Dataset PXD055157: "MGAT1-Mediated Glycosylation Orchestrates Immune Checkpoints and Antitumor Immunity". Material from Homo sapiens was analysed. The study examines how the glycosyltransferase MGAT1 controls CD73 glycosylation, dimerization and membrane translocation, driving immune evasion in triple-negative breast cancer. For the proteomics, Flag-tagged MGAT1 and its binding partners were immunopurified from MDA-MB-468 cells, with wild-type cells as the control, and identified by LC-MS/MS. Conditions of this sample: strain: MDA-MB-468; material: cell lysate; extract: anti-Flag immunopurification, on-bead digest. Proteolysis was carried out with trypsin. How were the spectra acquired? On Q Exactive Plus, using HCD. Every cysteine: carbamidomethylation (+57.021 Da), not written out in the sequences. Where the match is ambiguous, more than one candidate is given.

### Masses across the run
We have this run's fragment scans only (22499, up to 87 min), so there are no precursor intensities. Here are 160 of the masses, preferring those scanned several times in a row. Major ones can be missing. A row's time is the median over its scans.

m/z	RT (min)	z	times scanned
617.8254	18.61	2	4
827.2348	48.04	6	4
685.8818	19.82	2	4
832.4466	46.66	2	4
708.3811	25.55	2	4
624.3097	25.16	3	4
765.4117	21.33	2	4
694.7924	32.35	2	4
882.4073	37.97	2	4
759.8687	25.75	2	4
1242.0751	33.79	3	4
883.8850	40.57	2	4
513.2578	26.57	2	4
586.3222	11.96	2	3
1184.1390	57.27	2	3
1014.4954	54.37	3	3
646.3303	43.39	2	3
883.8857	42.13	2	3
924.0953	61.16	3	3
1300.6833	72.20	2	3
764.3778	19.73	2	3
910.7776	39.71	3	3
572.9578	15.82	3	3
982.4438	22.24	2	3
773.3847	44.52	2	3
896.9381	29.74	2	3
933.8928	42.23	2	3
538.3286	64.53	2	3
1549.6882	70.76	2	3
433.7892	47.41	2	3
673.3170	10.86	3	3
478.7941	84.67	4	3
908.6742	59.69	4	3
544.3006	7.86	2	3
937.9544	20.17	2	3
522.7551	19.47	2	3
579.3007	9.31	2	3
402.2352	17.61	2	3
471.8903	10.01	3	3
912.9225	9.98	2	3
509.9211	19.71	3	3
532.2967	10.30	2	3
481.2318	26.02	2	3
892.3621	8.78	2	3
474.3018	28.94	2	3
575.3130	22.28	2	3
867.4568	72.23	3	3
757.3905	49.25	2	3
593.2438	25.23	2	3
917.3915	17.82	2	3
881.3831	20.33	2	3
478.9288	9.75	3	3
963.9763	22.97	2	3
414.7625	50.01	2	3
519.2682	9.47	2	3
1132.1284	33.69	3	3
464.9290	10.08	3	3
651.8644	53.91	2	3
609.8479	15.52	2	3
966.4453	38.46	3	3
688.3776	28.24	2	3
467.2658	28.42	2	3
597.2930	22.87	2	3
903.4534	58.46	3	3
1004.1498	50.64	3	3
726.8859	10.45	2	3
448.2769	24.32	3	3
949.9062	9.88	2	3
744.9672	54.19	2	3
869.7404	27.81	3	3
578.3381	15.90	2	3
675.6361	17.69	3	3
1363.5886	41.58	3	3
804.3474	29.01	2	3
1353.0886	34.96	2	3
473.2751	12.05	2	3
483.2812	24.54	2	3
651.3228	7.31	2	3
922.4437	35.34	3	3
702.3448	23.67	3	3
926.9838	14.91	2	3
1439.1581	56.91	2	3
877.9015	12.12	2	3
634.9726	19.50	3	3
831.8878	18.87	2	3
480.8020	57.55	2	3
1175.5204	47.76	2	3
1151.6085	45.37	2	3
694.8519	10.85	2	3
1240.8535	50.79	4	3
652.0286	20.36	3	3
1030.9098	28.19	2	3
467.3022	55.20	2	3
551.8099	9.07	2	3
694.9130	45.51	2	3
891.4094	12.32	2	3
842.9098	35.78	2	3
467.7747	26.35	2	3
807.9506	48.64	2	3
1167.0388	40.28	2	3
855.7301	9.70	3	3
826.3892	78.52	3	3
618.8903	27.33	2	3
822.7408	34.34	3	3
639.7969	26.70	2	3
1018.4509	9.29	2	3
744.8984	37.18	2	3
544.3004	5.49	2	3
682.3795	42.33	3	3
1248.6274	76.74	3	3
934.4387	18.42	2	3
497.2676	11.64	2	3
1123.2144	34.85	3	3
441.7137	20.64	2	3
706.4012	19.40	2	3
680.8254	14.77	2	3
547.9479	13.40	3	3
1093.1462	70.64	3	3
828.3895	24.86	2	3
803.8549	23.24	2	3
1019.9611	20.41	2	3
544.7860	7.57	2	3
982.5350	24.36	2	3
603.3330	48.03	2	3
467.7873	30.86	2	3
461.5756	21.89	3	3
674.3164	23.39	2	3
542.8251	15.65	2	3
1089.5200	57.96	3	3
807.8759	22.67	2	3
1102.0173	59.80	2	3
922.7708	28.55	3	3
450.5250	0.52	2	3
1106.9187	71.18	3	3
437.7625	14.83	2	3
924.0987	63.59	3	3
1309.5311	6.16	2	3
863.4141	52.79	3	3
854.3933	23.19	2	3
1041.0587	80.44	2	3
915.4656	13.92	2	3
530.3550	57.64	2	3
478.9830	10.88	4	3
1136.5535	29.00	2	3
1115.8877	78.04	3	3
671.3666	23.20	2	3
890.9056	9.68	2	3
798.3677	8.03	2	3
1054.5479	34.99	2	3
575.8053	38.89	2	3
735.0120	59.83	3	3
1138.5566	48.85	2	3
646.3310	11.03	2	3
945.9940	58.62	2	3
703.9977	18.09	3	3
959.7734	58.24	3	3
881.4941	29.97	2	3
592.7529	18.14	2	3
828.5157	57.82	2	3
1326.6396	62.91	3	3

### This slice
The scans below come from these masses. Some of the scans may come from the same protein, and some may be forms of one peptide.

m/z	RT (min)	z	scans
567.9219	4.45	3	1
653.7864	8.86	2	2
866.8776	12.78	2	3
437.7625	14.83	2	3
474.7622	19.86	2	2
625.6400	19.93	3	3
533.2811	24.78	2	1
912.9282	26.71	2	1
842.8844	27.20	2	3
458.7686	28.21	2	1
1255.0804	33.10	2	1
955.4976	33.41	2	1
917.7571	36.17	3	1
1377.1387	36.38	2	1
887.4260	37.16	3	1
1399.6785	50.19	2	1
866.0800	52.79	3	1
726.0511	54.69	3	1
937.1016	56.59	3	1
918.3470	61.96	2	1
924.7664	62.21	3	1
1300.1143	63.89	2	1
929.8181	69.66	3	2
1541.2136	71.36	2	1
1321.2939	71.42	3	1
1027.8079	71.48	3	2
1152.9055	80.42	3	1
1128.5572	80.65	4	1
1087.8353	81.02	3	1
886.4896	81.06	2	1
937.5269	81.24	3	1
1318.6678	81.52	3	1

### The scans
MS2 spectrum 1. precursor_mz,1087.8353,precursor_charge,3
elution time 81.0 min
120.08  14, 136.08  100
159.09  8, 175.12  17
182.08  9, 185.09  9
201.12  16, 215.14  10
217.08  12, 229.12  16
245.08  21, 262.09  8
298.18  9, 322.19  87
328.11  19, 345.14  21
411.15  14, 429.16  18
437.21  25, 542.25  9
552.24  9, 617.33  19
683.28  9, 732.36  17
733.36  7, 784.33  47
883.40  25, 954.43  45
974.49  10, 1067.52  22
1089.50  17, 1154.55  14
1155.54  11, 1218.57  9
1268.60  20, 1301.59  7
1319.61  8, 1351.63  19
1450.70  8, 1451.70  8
Interpretation: KM[+15.9949]DLIDLEDETIDAEVM[+15.9949]NSLAVTMDDFR, probability 99%
Source protein: Transitional endoplasmic reticulum ATPase (VCP, P55072)
Ions assigned: imm. F (120.08), y1 (175.12), internal-SL (201.12), internal-TI (215.14), internal-ED-CO (217.08), internal-DL (229.12), internal-ED (245.08), internal-M[+15.9949]N (262.09), y2 (322.19), y3 (437.21), y4 (552.24), b5 (617.33), y5 (683.28), b6 (732.36), y6 (784.33), y7 (883.40), y8 (954.43), b8 (974.49), y9 (1067.52), y10 (1154.55), y11 (1268.60), b11-H2O (1301.59), b11 (1319.61), y12-CH4SO (1351.63), y13-CH4SO (1450.70), y13-CH4SO M+1 (1451.70)

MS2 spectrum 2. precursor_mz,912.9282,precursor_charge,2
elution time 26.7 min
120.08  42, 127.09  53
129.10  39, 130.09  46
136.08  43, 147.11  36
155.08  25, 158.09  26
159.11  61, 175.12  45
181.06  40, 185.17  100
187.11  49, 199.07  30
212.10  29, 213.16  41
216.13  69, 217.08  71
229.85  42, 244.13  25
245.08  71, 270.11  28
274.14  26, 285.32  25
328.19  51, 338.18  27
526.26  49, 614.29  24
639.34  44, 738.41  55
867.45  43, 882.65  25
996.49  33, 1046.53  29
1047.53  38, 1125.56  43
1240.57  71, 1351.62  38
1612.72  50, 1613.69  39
Interpretation: VIDEQDEEEVLSTYR, probability 99%
Source protein: Caspase recruitment domain-containing protein 10 (CARD10, Q9BWT7)
Ions assigned: imm. Y (136.08), y1-NH3 (158.09), y1 (175.12), a2 (185.17), b2 (213.16), internal-DE-CO (217.08), internal-DE (245.08), b3 (328.19), y2 (338.18), y4 (526.26), y5 (639.34), y6 (738.41), y7 (867.45), y8 (996.49), y9 (1125.56), y10 (1240.57), y11-NH3 (1351.62), y13 (1612.72)

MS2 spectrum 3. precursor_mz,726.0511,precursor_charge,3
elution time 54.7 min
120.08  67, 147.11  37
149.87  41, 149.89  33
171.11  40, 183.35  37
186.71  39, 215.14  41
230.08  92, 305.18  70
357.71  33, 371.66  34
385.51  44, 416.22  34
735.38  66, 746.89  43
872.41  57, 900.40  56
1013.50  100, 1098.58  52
Interpretation: GLEAERDELLTTLTSLEGTK, probability 90%
Source protein: Caspase recruitment domain-containing protein 10 (CARD10, Q9BWT7)
Ions assigned: y1 (147.11), b2 (171.11), y3 (305.18), y4-H2O (416.22), y7 (735.38), a8 (872.41), b8 (900.40), b9 (1013.50)

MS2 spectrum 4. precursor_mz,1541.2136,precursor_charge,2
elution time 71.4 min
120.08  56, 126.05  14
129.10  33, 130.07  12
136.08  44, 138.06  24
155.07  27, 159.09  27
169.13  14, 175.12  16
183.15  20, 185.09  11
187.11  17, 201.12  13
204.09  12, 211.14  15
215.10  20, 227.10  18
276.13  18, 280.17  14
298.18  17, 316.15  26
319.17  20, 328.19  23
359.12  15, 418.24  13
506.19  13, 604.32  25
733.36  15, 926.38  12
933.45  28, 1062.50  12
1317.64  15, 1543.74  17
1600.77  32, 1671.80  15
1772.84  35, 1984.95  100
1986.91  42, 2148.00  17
Interpretation: SDLFQDDLYPDTAGPEAALEAEEWVSGR, probability 99%
Source protein: Coronin-1B (CORO1B, Q9BR76)
Ions assigned: imm. F (120.08), imm. Y (136.08), imm. W (159.09), y1 (175.12), internal-VS (187.11), internal-PE (227.10), internal-FQ (276.13), b3 (316.15), y3 (319.17), internal-QDD (359.12), y4 (418.24), internal-FQDD (506.19), y5 (604.32), y6 (733.36), y8 (933.45), y9 (1062.50), y12 (1317.64), y14 (1543.74), y15 (1600.77), y16 (1671.80), y17 (1772.84), y19 (1984.95), y20 (2148.00)

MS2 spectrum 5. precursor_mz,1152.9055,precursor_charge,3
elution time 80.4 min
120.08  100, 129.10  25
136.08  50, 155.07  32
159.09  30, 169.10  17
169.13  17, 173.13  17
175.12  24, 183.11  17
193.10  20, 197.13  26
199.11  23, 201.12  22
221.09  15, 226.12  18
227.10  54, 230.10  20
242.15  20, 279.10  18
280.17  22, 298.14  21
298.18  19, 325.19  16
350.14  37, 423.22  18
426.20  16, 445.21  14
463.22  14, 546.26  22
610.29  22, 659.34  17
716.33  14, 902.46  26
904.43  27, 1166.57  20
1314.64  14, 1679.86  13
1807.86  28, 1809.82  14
Interpretation: DYALLTLPAEFSSQLPPDGGAFYTPETIDTAR, probability 60%
Source protein: HEAT repeat-containing protein 5B (HEATR5B, Q9P2D3), if the peptide is right
Ions assigned: imm. F (120.08), imm. Y (136.08), y1 (175.12), b2 (279.10), internal-PAE (298.14), b3 (350.14), internal-LPPD (423.22), b4-H2O (445.21), b4 (463.22), b6-H2O (659.34), y8 (902.46), y17²⁺ (904.43), y10 (1166.57), y17 (1807.86)

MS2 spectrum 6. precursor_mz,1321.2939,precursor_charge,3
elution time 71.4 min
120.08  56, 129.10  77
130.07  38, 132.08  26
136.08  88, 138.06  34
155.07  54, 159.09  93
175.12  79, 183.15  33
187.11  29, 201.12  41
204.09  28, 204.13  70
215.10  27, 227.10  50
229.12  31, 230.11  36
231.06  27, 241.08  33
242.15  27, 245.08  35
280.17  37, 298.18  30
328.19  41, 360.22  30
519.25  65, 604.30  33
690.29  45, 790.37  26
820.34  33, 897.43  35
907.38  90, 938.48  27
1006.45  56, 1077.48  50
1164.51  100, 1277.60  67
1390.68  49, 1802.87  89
Interpretation: unidentified

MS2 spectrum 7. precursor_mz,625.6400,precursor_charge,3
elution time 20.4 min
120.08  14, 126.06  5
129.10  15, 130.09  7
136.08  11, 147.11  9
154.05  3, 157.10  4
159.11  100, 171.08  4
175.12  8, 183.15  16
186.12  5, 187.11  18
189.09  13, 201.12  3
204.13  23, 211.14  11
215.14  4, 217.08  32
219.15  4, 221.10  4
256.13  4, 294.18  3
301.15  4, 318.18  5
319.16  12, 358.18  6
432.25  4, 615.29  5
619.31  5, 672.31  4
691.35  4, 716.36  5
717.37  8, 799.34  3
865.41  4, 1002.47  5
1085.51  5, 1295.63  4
Interpretation: KEEKAEPPQAM[+31.9898]NALMR, probability 25% or KEEKAEPPQAMNALM[+31.9898]R, probability 10%
Source protein: Interleukin enhancer-binding factor 3 (ILF3, Q12906), if the peptide is right
Ions assigned under the best match: y1 (175.12), b6²⁺ (358.18), y12-NH3²⁺ (672.31), y15-NH3²⁺ (865.41)

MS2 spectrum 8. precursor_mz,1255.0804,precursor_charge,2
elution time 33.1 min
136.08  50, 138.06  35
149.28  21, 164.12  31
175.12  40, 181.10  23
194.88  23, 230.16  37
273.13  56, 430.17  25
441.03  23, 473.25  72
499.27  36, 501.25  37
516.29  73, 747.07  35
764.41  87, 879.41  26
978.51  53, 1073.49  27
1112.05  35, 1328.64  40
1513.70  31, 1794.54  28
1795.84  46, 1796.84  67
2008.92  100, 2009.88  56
Interpretation: VTYHPDGPEGQ[+0.9840]AYDVDFTPPFR, probability 75%
Source protein: Lysine--tRNA ligase (KARS1, Q15046), if the peptide is right
Ions assigned: imm. Y (136.08), y1 (175.12), a4 (473.25), y4-NH3 (499.27), b4 (501.25), y4 (516.29), y6 (764.41), y8 (978.51), y19²⁺ (1073.49), y13 (1513.70), y16 (1796.84), y18 (2008.92)

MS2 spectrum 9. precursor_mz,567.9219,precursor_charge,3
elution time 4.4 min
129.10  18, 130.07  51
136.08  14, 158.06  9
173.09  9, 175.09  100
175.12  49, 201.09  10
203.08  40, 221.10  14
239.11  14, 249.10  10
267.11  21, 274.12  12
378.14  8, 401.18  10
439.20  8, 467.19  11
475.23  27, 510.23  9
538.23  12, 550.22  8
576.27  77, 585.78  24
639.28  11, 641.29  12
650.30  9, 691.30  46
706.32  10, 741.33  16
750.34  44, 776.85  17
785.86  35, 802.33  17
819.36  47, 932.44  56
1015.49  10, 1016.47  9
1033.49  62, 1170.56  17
Interpretation: MASKEMFEDTVEER, probability 90%
Source protein: Histone-binding protein RBBP7 (RBBP7, Q16576)
Ions assigned: a2 (175.09), y1 (175.12), b2 (203.08), y7²⁺ (439.20), y12-H2O²⁺ (741.33), y12²⁺ (750.34), y13-H2O²⁺ (776.85), y13²⁺ (785.86)

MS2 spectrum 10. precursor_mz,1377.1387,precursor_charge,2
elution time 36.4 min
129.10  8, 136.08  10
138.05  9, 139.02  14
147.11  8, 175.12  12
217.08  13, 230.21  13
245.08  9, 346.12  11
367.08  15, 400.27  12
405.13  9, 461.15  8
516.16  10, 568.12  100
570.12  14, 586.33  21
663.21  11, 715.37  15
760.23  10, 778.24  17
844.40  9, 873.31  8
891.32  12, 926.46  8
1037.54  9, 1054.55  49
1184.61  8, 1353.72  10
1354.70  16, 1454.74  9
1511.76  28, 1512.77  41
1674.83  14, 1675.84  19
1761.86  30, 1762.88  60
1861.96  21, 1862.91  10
Interpretation: DSDSEEDLVSYGTGLEPLEEGERPK via the M+2 peak, probability 99%
Source protein: G patch domain-containing protein 1 (GPATCH1, Q9BRR8)
Ions assigned: y1-H2O (129.10), imm. Y (136.08), y1 (147.11), internal-SE (217.08), internal-ED (245.08), internal-SEE (346.12), y3 (400.27), b4 (405.13), internal-DSEE (461.15), b5-H2O (516.16), y5 (586.33), b6 (663.21), y6 (715.37), b7-H2O (760.23), b7 (778.24), b8-H2O (873.31), b8 (891.32), y9-NH3 (1037.54), y9 (1054.55), y12 (1353.72), y13 (1454.74), y14 (1511.76), y14 M+1 (1512.77), y15 (1674.83), y15 M+1 (1675.84), y16 (1761.86), y16 M+1 (1762.88)

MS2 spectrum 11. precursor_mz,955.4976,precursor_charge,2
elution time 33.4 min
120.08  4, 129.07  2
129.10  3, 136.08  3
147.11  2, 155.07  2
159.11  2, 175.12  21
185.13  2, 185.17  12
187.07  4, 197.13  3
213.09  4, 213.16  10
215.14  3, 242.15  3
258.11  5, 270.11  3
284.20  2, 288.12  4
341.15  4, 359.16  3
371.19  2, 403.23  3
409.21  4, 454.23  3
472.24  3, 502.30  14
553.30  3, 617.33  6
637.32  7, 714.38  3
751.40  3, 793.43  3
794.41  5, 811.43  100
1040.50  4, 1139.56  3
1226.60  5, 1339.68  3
Interpretation: VLAGETLSVNDPPDVLDR, probability 99%
Source protein: Interleukin enhancer-binding factor 3 (ILF3, Q12906)
Ions assigned: internal-AG (129.07), y1 (175.12), internal-LA (185.13), a2 (185.17), internal-GE (187.07), internal-TL-H2O (197.13), internal-DP (213.09), b2 (213.16), internal-TL (215.14), internal-LAG (242.15), internal-AGE (258.11), internal-GET-H2O (270.11), b3 (284.20), internal-GET (288.12), internal-AGET (359.16), internal-LAGE (371.19), y3 (403.23), internal-PPDV (409.21), y4 (502.30), b6-H2O (553.30), y5 (617.33), internal-PPDVLD (637.32), y6 (714.38), y7-H2O (793.43), y7-NH3 (794.41), y7 (811.43), y9 (1040.50), y10 (1139.56), y11 (1226.60), y12 (1339.68)

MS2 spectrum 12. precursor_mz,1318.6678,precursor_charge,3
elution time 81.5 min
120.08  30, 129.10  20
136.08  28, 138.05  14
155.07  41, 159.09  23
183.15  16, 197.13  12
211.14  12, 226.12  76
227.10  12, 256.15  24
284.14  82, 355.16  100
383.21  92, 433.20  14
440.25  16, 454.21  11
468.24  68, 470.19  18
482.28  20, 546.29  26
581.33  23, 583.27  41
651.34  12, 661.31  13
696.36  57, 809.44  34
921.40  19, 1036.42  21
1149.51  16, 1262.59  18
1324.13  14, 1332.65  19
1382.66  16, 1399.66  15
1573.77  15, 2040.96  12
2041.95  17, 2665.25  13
Interpretation: LDPQELLPWVVPNNQGIAQEEALHLIDEMDLNGDK, probability 90%
Source protein: Reticulocalbin-2 (RCN2, Q14257)
Ions assigned: y1-H2O (129.10), imm. W (159.09), internal-PQE (355.16), internal-PWV (383.21), y4 (433.20), internal-PQEL (468.24), internal-DPQE (470.19), internal-PWVV (482.28), y5 (546.29), internal-PQELL (581.33), b5 (583.27), y6 (661.31), b6 (696.36), b7 (809.44), y8 (921.40), y9 (1036.42), y10 (1149.51), y11 (1262.59), y24-NH3²⁺ (1324.13), y24²⁺ (1332.65), y12 (1399.66), y18 (2040.96)

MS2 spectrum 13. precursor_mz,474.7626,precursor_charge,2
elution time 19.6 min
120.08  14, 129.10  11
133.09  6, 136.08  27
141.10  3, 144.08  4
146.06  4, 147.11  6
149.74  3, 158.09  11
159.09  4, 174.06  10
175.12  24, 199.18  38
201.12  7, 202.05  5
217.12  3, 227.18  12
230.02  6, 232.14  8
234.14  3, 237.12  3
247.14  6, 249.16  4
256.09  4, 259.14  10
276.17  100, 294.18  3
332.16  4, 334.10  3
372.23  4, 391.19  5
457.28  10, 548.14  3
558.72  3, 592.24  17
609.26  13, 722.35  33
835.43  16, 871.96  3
Interpretation: ILLW[+31.9898]DTR, probability 90%
Source protein: Methylosome protein WDR77 (WDR77, Q9BQA1) (or a close relative)
Ions assigned: y1-NH3 (158.09), imm. W (159.09), y1 (175.12), a2 (199.18), b2 (227.18), y2-NH3 (259.14), y2 (276.17), internal-LW[+31.9898] (332.16), internal-W[+31.9898]D (334.10), y3 (391.19), y4-NH3 (592.24), y4 (609.26), y5 (722.35), y6 (835.43)

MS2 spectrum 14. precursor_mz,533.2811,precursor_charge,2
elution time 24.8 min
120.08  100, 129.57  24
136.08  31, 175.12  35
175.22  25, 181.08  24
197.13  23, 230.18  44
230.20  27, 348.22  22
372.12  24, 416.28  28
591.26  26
Interpretation: VPVSYCGKR, probability 90%
Source protein: F-box only protein 40 (FBXO40, Q9UH90)
Ions assigned: imm. Y (136.08), y1 (175.12), b2 (197.13)

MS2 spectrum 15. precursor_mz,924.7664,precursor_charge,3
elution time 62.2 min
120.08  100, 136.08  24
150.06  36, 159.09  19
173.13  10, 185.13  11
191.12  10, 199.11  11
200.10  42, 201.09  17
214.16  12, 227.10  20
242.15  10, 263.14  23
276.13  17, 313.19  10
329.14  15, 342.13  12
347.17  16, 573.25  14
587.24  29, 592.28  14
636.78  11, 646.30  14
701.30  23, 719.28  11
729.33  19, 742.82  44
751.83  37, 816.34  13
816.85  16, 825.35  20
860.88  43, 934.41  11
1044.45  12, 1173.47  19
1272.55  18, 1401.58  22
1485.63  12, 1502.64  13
Interpretation: not identified

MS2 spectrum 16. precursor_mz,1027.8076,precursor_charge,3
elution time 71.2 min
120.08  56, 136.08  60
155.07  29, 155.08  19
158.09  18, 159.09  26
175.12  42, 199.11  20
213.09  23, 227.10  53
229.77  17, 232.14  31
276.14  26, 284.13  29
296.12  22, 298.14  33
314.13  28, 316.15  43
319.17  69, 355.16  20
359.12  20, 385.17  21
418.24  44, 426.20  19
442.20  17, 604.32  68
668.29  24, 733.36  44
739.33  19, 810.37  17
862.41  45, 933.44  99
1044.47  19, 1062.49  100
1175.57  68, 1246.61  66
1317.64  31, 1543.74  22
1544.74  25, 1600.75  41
Same neutral mass as scan 4, at another charge and at about the same time. Recurring here: scan 4's y4, y5, y6, y8, y9, y12, y14 and y15.
Interpretation: SDLFQDDLYPDTAGPEAALEAEEWVSGR, probability 99%
Source protein: Coronin-1B (CORO1B, Q9BR76)
Ions assigned: imm. F (120.08), imm. Y (136.08), internal-GP (155.08), y1-NH3 (158.09), imm. W (159.09), y1 (175.12), internal-PE-CO (199.11), internal-PD (213.09), internal-PE (227.10), y2 (232.14), internal-FQ (276.14), internal-GPE (284.13), internal-PDT-H2O (296.12), b3-H2O (298.14), internal-PDT (314.13), b3 (316.15), y3 (319.17), internal-AGPE (355.16), internal-QDD (359.12), internal-PDTA (385.17), y4 (418.24), internal-PDTAG (442.20), y5 (604.32), y6 (733.36), y7 (862.41), y8 (933.44), y9-H2O (1044.47), y9 (1062.49), y10 (1175.57), y11 (1246.61), y12 (1317.64), y14 (1543.74), y14 M+1 (1544.74), y15 (1600.75)

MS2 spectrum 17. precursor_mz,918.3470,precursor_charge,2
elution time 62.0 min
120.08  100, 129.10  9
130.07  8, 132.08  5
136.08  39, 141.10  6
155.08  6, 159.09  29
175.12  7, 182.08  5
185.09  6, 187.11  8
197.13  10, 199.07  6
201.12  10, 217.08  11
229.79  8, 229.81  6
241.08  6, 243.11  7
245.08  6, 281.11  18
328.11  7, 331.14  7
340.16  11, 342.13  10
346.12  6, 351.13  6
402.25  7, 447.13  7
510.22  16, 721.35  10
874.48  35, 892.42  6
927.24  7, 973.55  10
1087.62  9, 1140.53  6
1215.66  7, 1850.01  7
Interpretation: EESEESDEDMGFGLFD, probability 60%
Source protein: Large ribosomal subunit protein uL10 (RPLP0, P05388) (or a close relative), if the peptide is right
Ions assigned: imm. F (120.08), b2-H2O (241.08), y2 (281.11), b3-H2O (328.11), b3 (346.12), internal-SDED (447.13)

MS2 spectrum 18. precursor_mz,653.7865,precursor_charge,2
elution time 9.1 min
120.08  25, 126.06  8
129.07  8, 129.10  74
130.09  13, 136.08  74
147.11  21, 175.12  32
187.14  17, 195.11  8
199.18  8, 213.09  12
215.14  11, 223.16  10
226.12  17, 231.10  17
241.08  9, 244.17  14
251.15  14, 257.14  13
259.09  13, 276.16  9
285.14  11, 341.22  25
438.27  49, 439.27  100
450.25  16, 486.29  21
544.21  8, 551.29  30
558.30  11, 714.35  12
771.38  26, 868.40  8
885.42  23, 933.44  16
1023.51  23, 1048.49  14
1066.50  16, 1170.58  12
Interpretation: EEDKEDETSPK, probability 80%
Ions assigned: y1-H2O (129.10), y1-NH3 (130.09), y1 (147.11), a2 (231.10), b2-H2O (241.08), y2 (244.17), b2 (259.09), y8 (933.44), y9 (1048.49)

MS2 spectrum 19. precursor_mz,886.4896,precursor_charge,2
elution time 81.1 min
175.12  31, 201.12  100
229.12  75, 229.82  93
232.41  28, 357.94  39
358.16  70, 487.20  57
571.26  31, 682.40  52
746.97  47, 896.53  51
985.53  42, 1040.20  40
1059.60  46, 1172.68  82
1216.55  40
Interpretation: DLEEILYTLGLHLSR, probability 99%
Source protein: Cell division cycle and apoptosis regulator protein 1 (CCAR1, Q8IX12)
Ions assigned: y1 (175.12), a2 (201.12), b2 (229.12), b3 (358.16), b4 (487.20), y6 (682.40), y8 (896.53), y9 (1059.60), y10 (1172.68)

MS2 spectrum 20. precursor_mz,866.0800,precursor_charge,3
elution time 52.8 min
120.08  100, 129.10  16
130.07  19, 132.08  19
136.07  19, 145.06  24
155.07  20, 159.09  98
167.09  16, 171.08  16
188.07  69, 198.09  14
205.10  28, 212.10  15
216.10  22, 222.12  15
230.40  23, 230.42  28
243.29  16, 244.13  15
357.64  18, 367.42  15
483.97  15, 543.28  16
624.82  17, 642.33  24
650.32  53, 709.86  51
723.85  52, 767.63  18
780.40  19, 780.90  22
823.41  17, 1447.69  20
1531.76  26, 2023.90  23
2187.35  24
Interpretation: SGAFGHLFRPDNFIFGQSGAGNNW, probability 90%
Source protein: Tubulin beta-3 chain (TUBB3, Q13509)
Ions assigned: imm. F (120.08), b2 (145.06), imm. W (159.09), b3-H2O (198.09), y1 (205.10), b3 (216.10), b12²⁺ (650.32), b13²⁺ (723.85), b14²⁺ (780.40), b14²⁺ M+1 (780.90)

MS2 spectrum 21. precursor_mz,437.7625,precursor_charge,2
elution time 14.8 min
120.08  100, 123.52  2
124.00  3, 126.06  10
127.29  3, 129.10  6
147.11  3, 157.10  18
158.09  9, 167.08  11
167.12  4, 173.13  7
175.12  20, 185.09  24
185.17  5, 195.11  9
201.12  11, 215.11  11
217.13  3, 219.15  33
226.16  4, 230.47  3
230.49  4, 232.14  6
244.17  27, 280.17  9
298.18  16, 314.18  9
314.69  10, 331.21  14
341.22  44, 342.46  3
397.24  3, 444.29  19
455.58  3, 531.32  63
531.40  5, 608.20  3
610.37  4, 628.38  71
Interpretation: SPVLHPPK, probability 95%
Source protein: Oxidative stress-responsive serine-rich protein 1 (OSER1, Q9NX31)
Ions assigned: y1-H2O (129.10), y1 (147.11), a2 (157.10), b2-H2O (167.08), b2 (185.09), y2-H2O (226.16), y2 (244.17), y3 (341.22), b4 (397.24)

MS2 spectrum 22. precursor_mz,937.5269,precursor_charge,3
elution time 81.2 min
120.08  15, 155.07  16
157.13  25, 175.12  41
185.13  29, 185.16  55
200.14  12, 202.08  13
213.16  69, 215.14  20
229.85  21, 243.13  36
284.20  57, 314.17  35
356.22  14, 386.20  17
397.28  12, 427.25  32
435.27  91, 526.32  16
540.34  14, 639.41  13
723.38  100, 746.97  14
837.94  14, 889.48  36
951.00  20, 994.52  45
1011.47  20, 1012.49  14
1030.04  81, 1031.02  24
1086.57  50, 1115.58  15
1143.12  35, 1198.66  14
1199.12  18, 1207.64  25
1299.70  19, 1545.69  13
Interpretation: LVALELLASNIIDAQNSRPIEDLFR, probability 99%
Source protein: Proline and serine-rich protein 1 (PROSER1, Q86XN7)
Ions assigned: imm. F (120.08), internal-AL-CO (157.13), y1 (175.12), internal-AL (185.13), a2 (185.16), internal-SN (202.08), b2 (213.16), internal-LE-CO (215.14), internal-LE (243.13), b3 (284.20), internal-ALE (314.17), internal-LEL (356.22), internal-LASN (386.20), b4 (397.28), internal-ALEL (427.25), y3 (435.27), b5 (526.32), b6 (639.41), y12²⁺ (723.38), y7 (889.48), y16²⁺ (951.00), y17²⁺ (994.52), y18²⁺ (1030.04), y19²⁺ (1086.57), y9-NH3 (1115.58), y20²⁺ (1143.12), y21-NH3²⁺ (1199.12), y21²⁺ (1207.64), y23²⁺ (1299.70)

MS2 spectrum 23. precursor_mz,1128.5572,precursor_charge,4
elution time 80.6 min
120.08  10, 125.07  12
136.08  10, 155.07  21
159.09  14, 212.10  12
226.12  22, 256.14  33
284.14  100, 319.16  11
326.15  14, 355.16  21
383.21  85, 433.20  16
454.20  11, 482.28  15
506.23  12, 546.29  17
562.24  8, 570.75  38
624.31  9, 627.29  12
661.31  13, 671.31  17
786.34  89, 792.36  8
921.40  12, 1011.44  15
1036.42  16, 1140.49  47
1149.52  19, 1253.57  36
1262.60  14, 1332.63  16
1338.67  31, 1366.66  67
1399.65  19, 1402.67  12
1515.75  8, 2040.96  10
Compared with scan 12, the neutral mass is about 557.22 Da heavier. Recurring here: scan 12's y6, y8, y9, y10, y11, y12, y18 and y24²⁺. Moved by the same mass: scan 12's b5 to 1140.49 (b10 here), b6 to 1253.57 (b11 here), b7 to 1366.66 (b12 here).
Interpretation: DNDGRLDPQELLPWVVPNNQGIAQEEALHLIDEMDLNGDK, probability 90%
Source protein: Reticulocalbin-2 (RCN2, Q14257)
Ions assigned: imm. W (159.09), internal-PN (212.10), internal-PQ (226.12), internal-PW-CO (256.14), internal-PW (284.14), y3 (319.16), internal-PNN (326.15), internal-PQE (355.16), internal-PWV (383.21), y4 (433.20), internal-PNNQ (454.20), b9²⁺ (506.23), y5 (546.29), b10-NH3²⁺ (562.24), b10²⁺ (570.75), internal-PNNQGI (624.31), b11²⁺ (627.29), y6 (661.31), b6 (671.31), b7 (786.34), y7 (792.36), y8 (921.40), b9 (1011.44), y9 (1036.42), b10 (1140.49), y10 (1149.52), b11 (1253.57), y11 (1262.60), y24²⁺ (1332.63), a12 (1338.67), b12 (1366.66), y12 (1399.65), y27-H2O²⁺ (1515.75), y18 (2040.96)

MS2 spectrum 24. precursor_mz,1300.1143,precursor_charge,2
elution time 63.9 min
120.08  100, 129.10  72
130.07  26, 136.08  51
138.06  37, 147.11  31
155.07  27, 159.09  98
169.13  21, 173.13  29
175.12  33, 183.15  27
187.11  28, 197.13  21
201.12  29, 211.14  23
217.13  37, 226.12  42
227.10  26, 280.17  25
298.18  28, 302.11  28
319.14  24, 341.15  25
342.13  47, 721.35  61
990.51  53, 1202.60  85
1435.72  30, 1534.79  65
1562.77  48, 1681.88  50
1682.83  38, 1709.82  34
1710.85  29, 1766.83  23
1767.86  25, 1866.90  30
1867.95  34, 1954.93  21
Interpretation: SGPFGQIFRPDNFVFGQSGAGNNW, probability 60%
Source protein: Tubulin beta chain (TUBB, P07437) (or a close relative), if the peptide is right
Ions assigned: imm. F (120.08), imm. W (159.09), y2-NH3 (302.11), y2 (319.14), b9 (990.51), b11 (1202.60), a14 (1534.79), b14 (1562.77), b15 (1709.82)

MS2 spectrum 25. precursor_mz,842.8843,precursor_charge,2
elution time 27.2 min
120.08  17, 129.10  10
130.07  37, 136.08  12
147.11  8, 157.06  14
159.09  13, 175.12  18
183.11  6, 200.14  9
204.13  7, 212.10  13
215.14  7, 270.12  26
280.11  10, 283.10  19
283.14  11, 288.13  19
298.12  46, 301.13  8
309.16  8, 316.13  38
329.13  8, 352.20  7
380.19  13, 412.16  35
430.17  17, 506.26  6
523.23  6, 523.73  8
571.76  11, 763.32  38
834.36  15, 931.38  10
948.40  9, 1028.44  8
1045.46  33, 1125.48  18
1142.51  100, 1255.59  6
Interpretation: EWNLPPNAPACMER, probability 98%
Source protein: Methylosome protein WDR77 (WDR77, Q9BQA1)
Ions assigned: imm. W (159.09), y1 (175.12), internal-PN (212.10), internal-PNA (283.14), a2 (288.13), b2-H2O (298.12), internal-WN (301.13), internal-PPN (309.16), b2 (316.13), internal-PAC (329.13), internal-PPNA (380.19), b3-H2O (412.16), b3 (430.17), y9²⁺ (523.23), y10²⁺ (571.76), y6 (763.32), y7 (834.36), y8-NH3 (931.38), y8 (948.40), y9-NH3 (1028.44), y9 (1045.46), y10-NH3 (1125.48), y10 (1142.51), y11 (1255.59)

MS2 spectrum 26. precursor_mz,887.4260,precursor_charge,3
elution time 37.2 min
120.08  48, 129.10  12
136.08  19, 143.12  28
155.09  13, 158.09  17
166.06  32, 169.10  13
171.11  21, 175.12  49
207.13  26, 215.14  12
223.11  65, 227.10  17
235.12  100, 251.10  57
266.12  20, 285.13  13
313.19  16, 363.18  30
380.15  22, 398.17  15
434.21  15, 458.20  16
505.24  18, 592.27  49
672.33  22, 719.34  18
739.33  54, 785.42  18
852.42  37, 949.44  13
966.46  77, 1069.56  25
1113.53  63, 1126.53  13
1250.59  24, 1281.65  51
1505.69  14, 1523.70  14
Interpretation: GLDPHQALFGTSGEHFNLFSGGSER, probability 99%
Source protein: G patch domain-containing protein 1 (GPATCH1, Q9BRR8)
Ions assigned: imm. F (120.08), a2 (143.12), y1-NH3 (158.09), b2 (171.11), y1 (175.12), internal-PH-CO (207.13), internal-PH (235.12), internal-HQ (266.12), internal-HF (285.13), internal-QAL (313.19), internal-PHQ (363.18), internal-PHQA (434.21), y5 (505.24), y6 (592.27), b7 (719.34), y7 (739.33), y8 (852.42), y9-NH3 (949.44), y9 (966.46), y10 (1113.53), b22-H2O²⁺ (1126.53), y11 (1250.59), y14-H2O (1505.69), y14 (1523.70)

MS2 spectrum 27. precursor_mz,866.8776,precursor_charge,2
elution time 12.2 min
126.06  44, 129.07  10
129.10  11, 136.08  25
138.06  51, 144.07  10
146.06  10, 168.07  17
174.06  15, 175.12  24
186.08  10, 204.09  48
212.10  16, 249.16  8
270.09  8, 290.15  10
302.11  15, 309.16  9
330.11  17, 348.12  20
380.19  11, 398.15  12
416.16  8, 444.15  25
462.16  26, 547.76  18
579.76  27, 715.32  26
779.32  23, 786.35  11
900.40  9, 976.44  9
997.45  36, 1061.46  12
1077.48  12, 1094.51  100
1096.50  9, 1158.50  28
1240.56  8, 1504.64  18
Interpretation: EW[+31.9898]NLPPNAPACM[+15.9949]ER, probability 40%
Source protein: Methylosome protein WDR77 (WDR77, Q9BQA1), if the peptide is right
Ions assigned: y1 (175.12), internal-PPN (309.16), b2-H2O (330.11), b2 (348.12), internal-PPNA (380.19), b3-H2O (444.15), b3 (462.16), y10-CH4SO²⁺ (547.76), y10²⁺ (579.76), y6-CH4SO (715.32), y6 (779.32), y7-CH4SO (786.35), y8-CH4SO (900.40), y9-CH4SO (997.45), y9 (1061.46), y10-CH4SO (1094.51), y10 (1158.50)

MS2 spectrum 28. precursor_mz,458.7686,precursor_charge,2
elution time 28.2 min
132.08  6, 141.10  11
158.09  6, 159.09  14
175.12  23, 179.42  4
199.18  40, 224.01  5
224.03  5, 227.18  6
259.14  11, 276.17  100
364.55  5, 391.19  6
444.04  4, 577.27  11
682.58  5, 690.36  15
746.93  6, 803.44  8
Against scan 13, the neutral mass is about 31.99 Da lighter. Recurring here: scan 13's b2, y1, y2 and y3. Shifted by that mass: scan 13's y4 to 577.27, y5 to 690.36, y6 to 803.44.
Interpretation: ILLWDTR, probability 99%
Source protein: Methylosome protein WDR77 (WDR77, Q9BQA1) (or a close relative)
Ions assigned: y1-NH3 (158.09), imm. W (159.09), y1 (175.12), a2 (199.18), b2 (227.18), y2-NH3 (259.14), y2 (276.17), y3 (391.19), y4 (577.27), y5 (690.36), y6 (803.44)

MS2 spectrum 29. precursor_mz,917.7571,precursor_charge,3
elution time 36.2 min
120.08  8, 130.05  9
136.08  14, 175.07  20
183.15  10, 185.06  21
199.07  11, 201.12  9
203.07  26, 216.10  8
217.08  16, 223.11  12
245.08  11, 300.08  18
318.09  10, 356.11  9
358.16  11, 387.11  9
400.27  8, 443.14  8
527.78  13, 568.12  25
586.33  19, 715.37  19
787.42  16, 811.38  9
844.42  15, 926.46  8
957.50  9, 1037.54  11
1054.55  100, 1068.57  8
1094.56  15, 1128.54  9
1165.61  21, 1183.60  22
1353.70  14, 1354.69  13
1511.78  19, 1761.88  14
Interpretation: DSDSEEDLVSYGTGLEPLEEGERPK, probability 99%
Source protein: G patch domain-containing protein 1 (GPATCH1, Q9BRR8)
Ions assigned: imm. Y (136.08), a2 (175.07), b2-H2O (185.06), internal-SE-H2O (199.07), b2 (203.07), internal-GTG (216.10), internal-SE (217.08), internal-ED (245.08), b3-H2O (300.08), b3 (318.09), internal-EDL (358.16), b4-H2O (387.11), y3 (400.27), y9²⁺ (527.78), y5 (586.33), y6 (715.37), y7 (844.42), y8 (957.50), y9-NH3 (1037.54), y9 (1054.55), y10 (1183.60), y12 (1353.70), y14 (1511.78), y16 (1761.88)

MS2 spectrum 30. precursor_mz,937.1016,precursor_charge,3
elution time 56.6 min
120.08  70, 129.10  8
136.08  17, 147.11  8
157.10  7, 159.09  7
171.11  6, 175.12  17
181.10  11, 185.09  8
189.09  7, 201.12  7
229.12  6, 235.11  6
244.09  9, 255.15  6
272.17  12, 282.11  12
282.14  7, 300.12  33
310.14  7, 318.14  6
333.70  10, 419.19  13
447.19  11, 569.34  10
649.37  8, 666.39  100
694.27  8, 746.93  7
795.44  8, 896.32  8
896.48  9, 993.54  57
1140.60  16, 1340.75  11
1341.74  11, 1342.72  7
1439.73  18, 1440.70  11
Interpretation: TSFDQDSDVDIFPSDFPTEPPSLPR, probability 99%
Source protein: DNA topoisomerase 2-beta (TOP2B, Q02880)
Ions assigned: imm. F (120.08), internal-PS-CO (157.10), y1 (175.12), internal-PS (185.09), b2 (189.09), internal-SL (201.12), internal-DI (229.12), internal-SF (235.11), internal-DQ (244.09), y2-NH3 (255.15), y2 (272.17), internal-PSD-H2O (282.11), internal-PPS (282.14), internal-PSD (300.12), b3-H2O (318.14), y6²⁺ (333.70), internal-FPSD (447.19), y5 (569.34), y6-NH3 (649.37), y6 (666.39), b6 (694.27), y7 (795.44), b8 (896.32), y8 (896.48), y9 (993.54), y10 (1140.60), y13 (1439.73)

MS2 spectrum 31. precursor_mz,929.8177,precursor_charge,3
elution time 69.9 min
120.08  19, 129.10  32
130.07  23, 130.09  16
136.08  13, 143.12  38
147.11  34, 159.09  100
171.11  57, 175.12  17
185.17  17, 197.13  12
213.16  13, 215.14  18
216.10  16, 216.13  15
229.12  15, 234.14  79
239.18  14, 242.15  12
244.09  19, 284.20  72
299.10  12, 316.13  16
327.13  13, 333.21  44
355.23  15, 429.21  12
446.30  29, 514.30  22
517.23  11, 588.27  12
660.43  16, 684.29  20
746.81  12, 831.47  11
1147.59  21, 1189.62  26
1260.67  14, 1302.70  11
Interpretation: GILVASDSGAVELWELDENETLIVSK, probability 90%
Source protein: Methylosome protein WDR77 (WDR77, Q9BQA1)
Ions assigned: y1-H2O (129.10), y1-NH3 (130.09), a2 (143.12), y1 (147.11), imm. W (159.09), b2 (171.11), internal-LV-CO (185.17), internal-LV (213.16), y4-NH3²⁺ (215.14), internal-SGA (216.10), y2-H2O (216.13), internal-VE (229.12), y2 (234.14), internal-EN (244.09), b3 (284.20), internal-WE (316.13), y3 (333.21), internal-ELW (429.21), y4 (446.30), y6 (660.43), y10 (1147.59), y11 (1260.67)

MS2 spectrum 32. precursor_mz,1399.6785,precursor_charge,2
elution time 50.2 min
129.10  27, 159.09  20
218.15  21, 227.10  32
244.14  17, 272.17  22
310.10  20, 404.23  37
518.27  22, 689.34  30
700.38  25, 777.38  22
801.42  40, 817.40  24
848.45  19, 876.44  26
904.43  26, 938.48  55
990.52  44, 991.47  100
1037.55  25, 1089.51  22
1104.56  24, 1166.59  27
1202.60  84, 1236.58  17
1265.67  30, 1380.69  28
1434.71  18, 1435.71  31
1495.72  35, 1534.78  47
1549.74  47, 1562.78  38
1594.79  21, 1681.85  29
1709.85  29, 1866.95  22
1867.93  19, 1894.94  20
Interpretation: SGPFGQIFRPDNFVFGQSGAGNNWAK, probability 90%
Source protein: Tubulin beta chain (TUBB, P07437) (or a close relative)
Ions assigned: y1-H2O (129.10), imm. W (159.09), y2 (218.15), y3 (404.23), y4 (518.27), y6 (689.34), y8 (817.40), y9 (904.43), b9 (990.52), b18²⁺ (991.47), y11 (1089.51), b11 (1202.60), y12 (1236.58), a14 (1534.78), b14 (1562.78), a15 (1681.85), b15 (1709.85), b17 (1894.94)

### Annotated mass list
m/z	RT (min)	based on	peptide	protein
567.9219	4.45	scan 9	MASKEMFEDTVEER	RBBP7
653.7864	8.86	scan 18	EEDKEDETSPK (uncertain)	-
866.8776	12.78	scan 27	EW[+31.9898]NLPPNAPACM[+15.9949]ER (only a guess)	WDR77, if the peptide is right
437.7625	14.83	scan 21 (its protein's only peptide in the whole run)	SPVLHPPK	OSER1 (rests on one peptide)
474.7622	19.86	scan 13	ILLW[+31.9898]DTR	WDR77 (or a close relative)
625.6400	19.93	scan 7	KEEKAEPPQAM[+31.9898]NALMR (only a guess)	ILF3, if the peptide is right
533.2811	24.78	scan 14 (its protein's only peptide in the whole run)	VPVSYCGKR	FBXO40 (rests on one peptide)
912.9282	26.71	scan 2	VIDEQDEEEVLSTYR	CARD10
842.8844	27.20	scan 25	EWNLPPNAPACMER	WDR77
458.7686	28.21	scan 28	ILLWDTR	WDR77 (or a close relative)
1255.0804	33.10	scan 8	VTYHPDGPEGQ[+0.9840]AYDVDFTPPFR (uncertain)	KARS1, if the peptide is right
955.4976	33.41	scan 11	VLAGETLSVNDPPDVLDR	ILF3
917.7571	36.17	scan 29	DSDSEEDLVSYGTGLEPLEEGERPK	GPATCH1
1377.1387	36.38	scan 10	DSDSEEDLVSYGTGLEPLEEGERPK via the M+2 peak	GPATCH1
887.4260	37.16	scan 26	GLDPHQALFGTSGEHFNLFSGGSER	GPATCH1
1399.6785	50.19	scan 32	SGPFGQIFRPDNFVFGQSGAGNNWAK	TUBB (or a close relative)
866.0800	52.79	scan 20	SGAFGHLFRPDNFIFGQSGAGNNW	TUBB3
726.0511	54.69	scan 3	GLEAERDELLTTLTSLEGTK	CARD10
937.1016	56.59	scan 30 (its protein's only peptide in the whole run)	TSFDQDSDVDIFPSDFPTEPPSLPR	TOP2B (rests on one peptide)
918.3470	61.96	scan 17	EESEESDEDMGFGLFD (uncertain)	RPLP0 (or a close relative), if the peptide is right
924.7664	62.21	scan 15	unknown	-
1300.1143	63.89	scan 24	SGPFGQIFRPDNFVFGQSGAGNNW (uncertain)	TUBB (or a close relative), if the peptide is right
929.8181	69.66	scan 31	GILVASDSGAVELWELDENETLIVSK	WDR77
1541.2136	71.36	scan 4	SDLFQDDLYPDTAGPEAALEAEEWVSGR	CORO1B
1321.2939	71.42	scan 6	unknown	-
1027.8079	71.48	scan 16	SDLFQDDLYPDTAGPEAALEAEEWVSGR	CORO1B
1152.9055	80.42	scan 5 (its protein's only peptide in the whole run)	DYALLTLPAEFSSQLPPDGGAFYTPETIDTAR (uncertain)	HEATR5B, if the peptide is right (rests on one peptide)
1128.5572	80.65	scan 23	DNDGRLDPQELLPWVVPNNQGIAQEEALHLIDEMDLNGDK	RCN2
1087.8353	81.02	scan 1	KM[+15.9949]DLIDLEDETIDAEVM[+15.9949]NSLAVTMDDFR	VCP
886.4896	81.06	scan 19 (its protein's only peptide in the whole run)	DLEEILYTLGLHLSR	CCAR1 (rests on one peptide)
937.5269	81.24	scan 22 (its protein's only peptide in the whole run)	LVALELLASNIIDAQNSRPIEDLFR	PROSER1 (rests on one peptide)
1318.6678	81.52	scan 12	LDPQELLPWVVPNNQGIAQEEALHLIDEMDLNGDK	RCN2

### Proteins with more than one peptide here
- Scans 2 and 3: 2 peptides of Caspase recruitment domain-containing protein 10 (CARD10, Q9BWT7). These scans cover residues 56-70 and 425-444 of its 1032 residues.
- Scans 10, 26 and 29: 2 peptides of G patch domain-containing protein 1 (GPATCH1, Q9BRR8). These scans cover residues 5-29 and 240-264 of its 931 residues.
- Scans 12 and 23: 2 peptides of Reticulocalbin-2 (RCN2, Q14257). These scans cover residues 242-281 of its 317 residues.
- Scans 13, 25, 28 and 31: 3 peptides of Methylosome protein WDR77 (WDR77, Q9BQA1). These scans cover residues 16-29, 93-118 and 192-198 of its 342 residues. 1 of the peptides could also come from a close relative. Scan 27 may belong here too.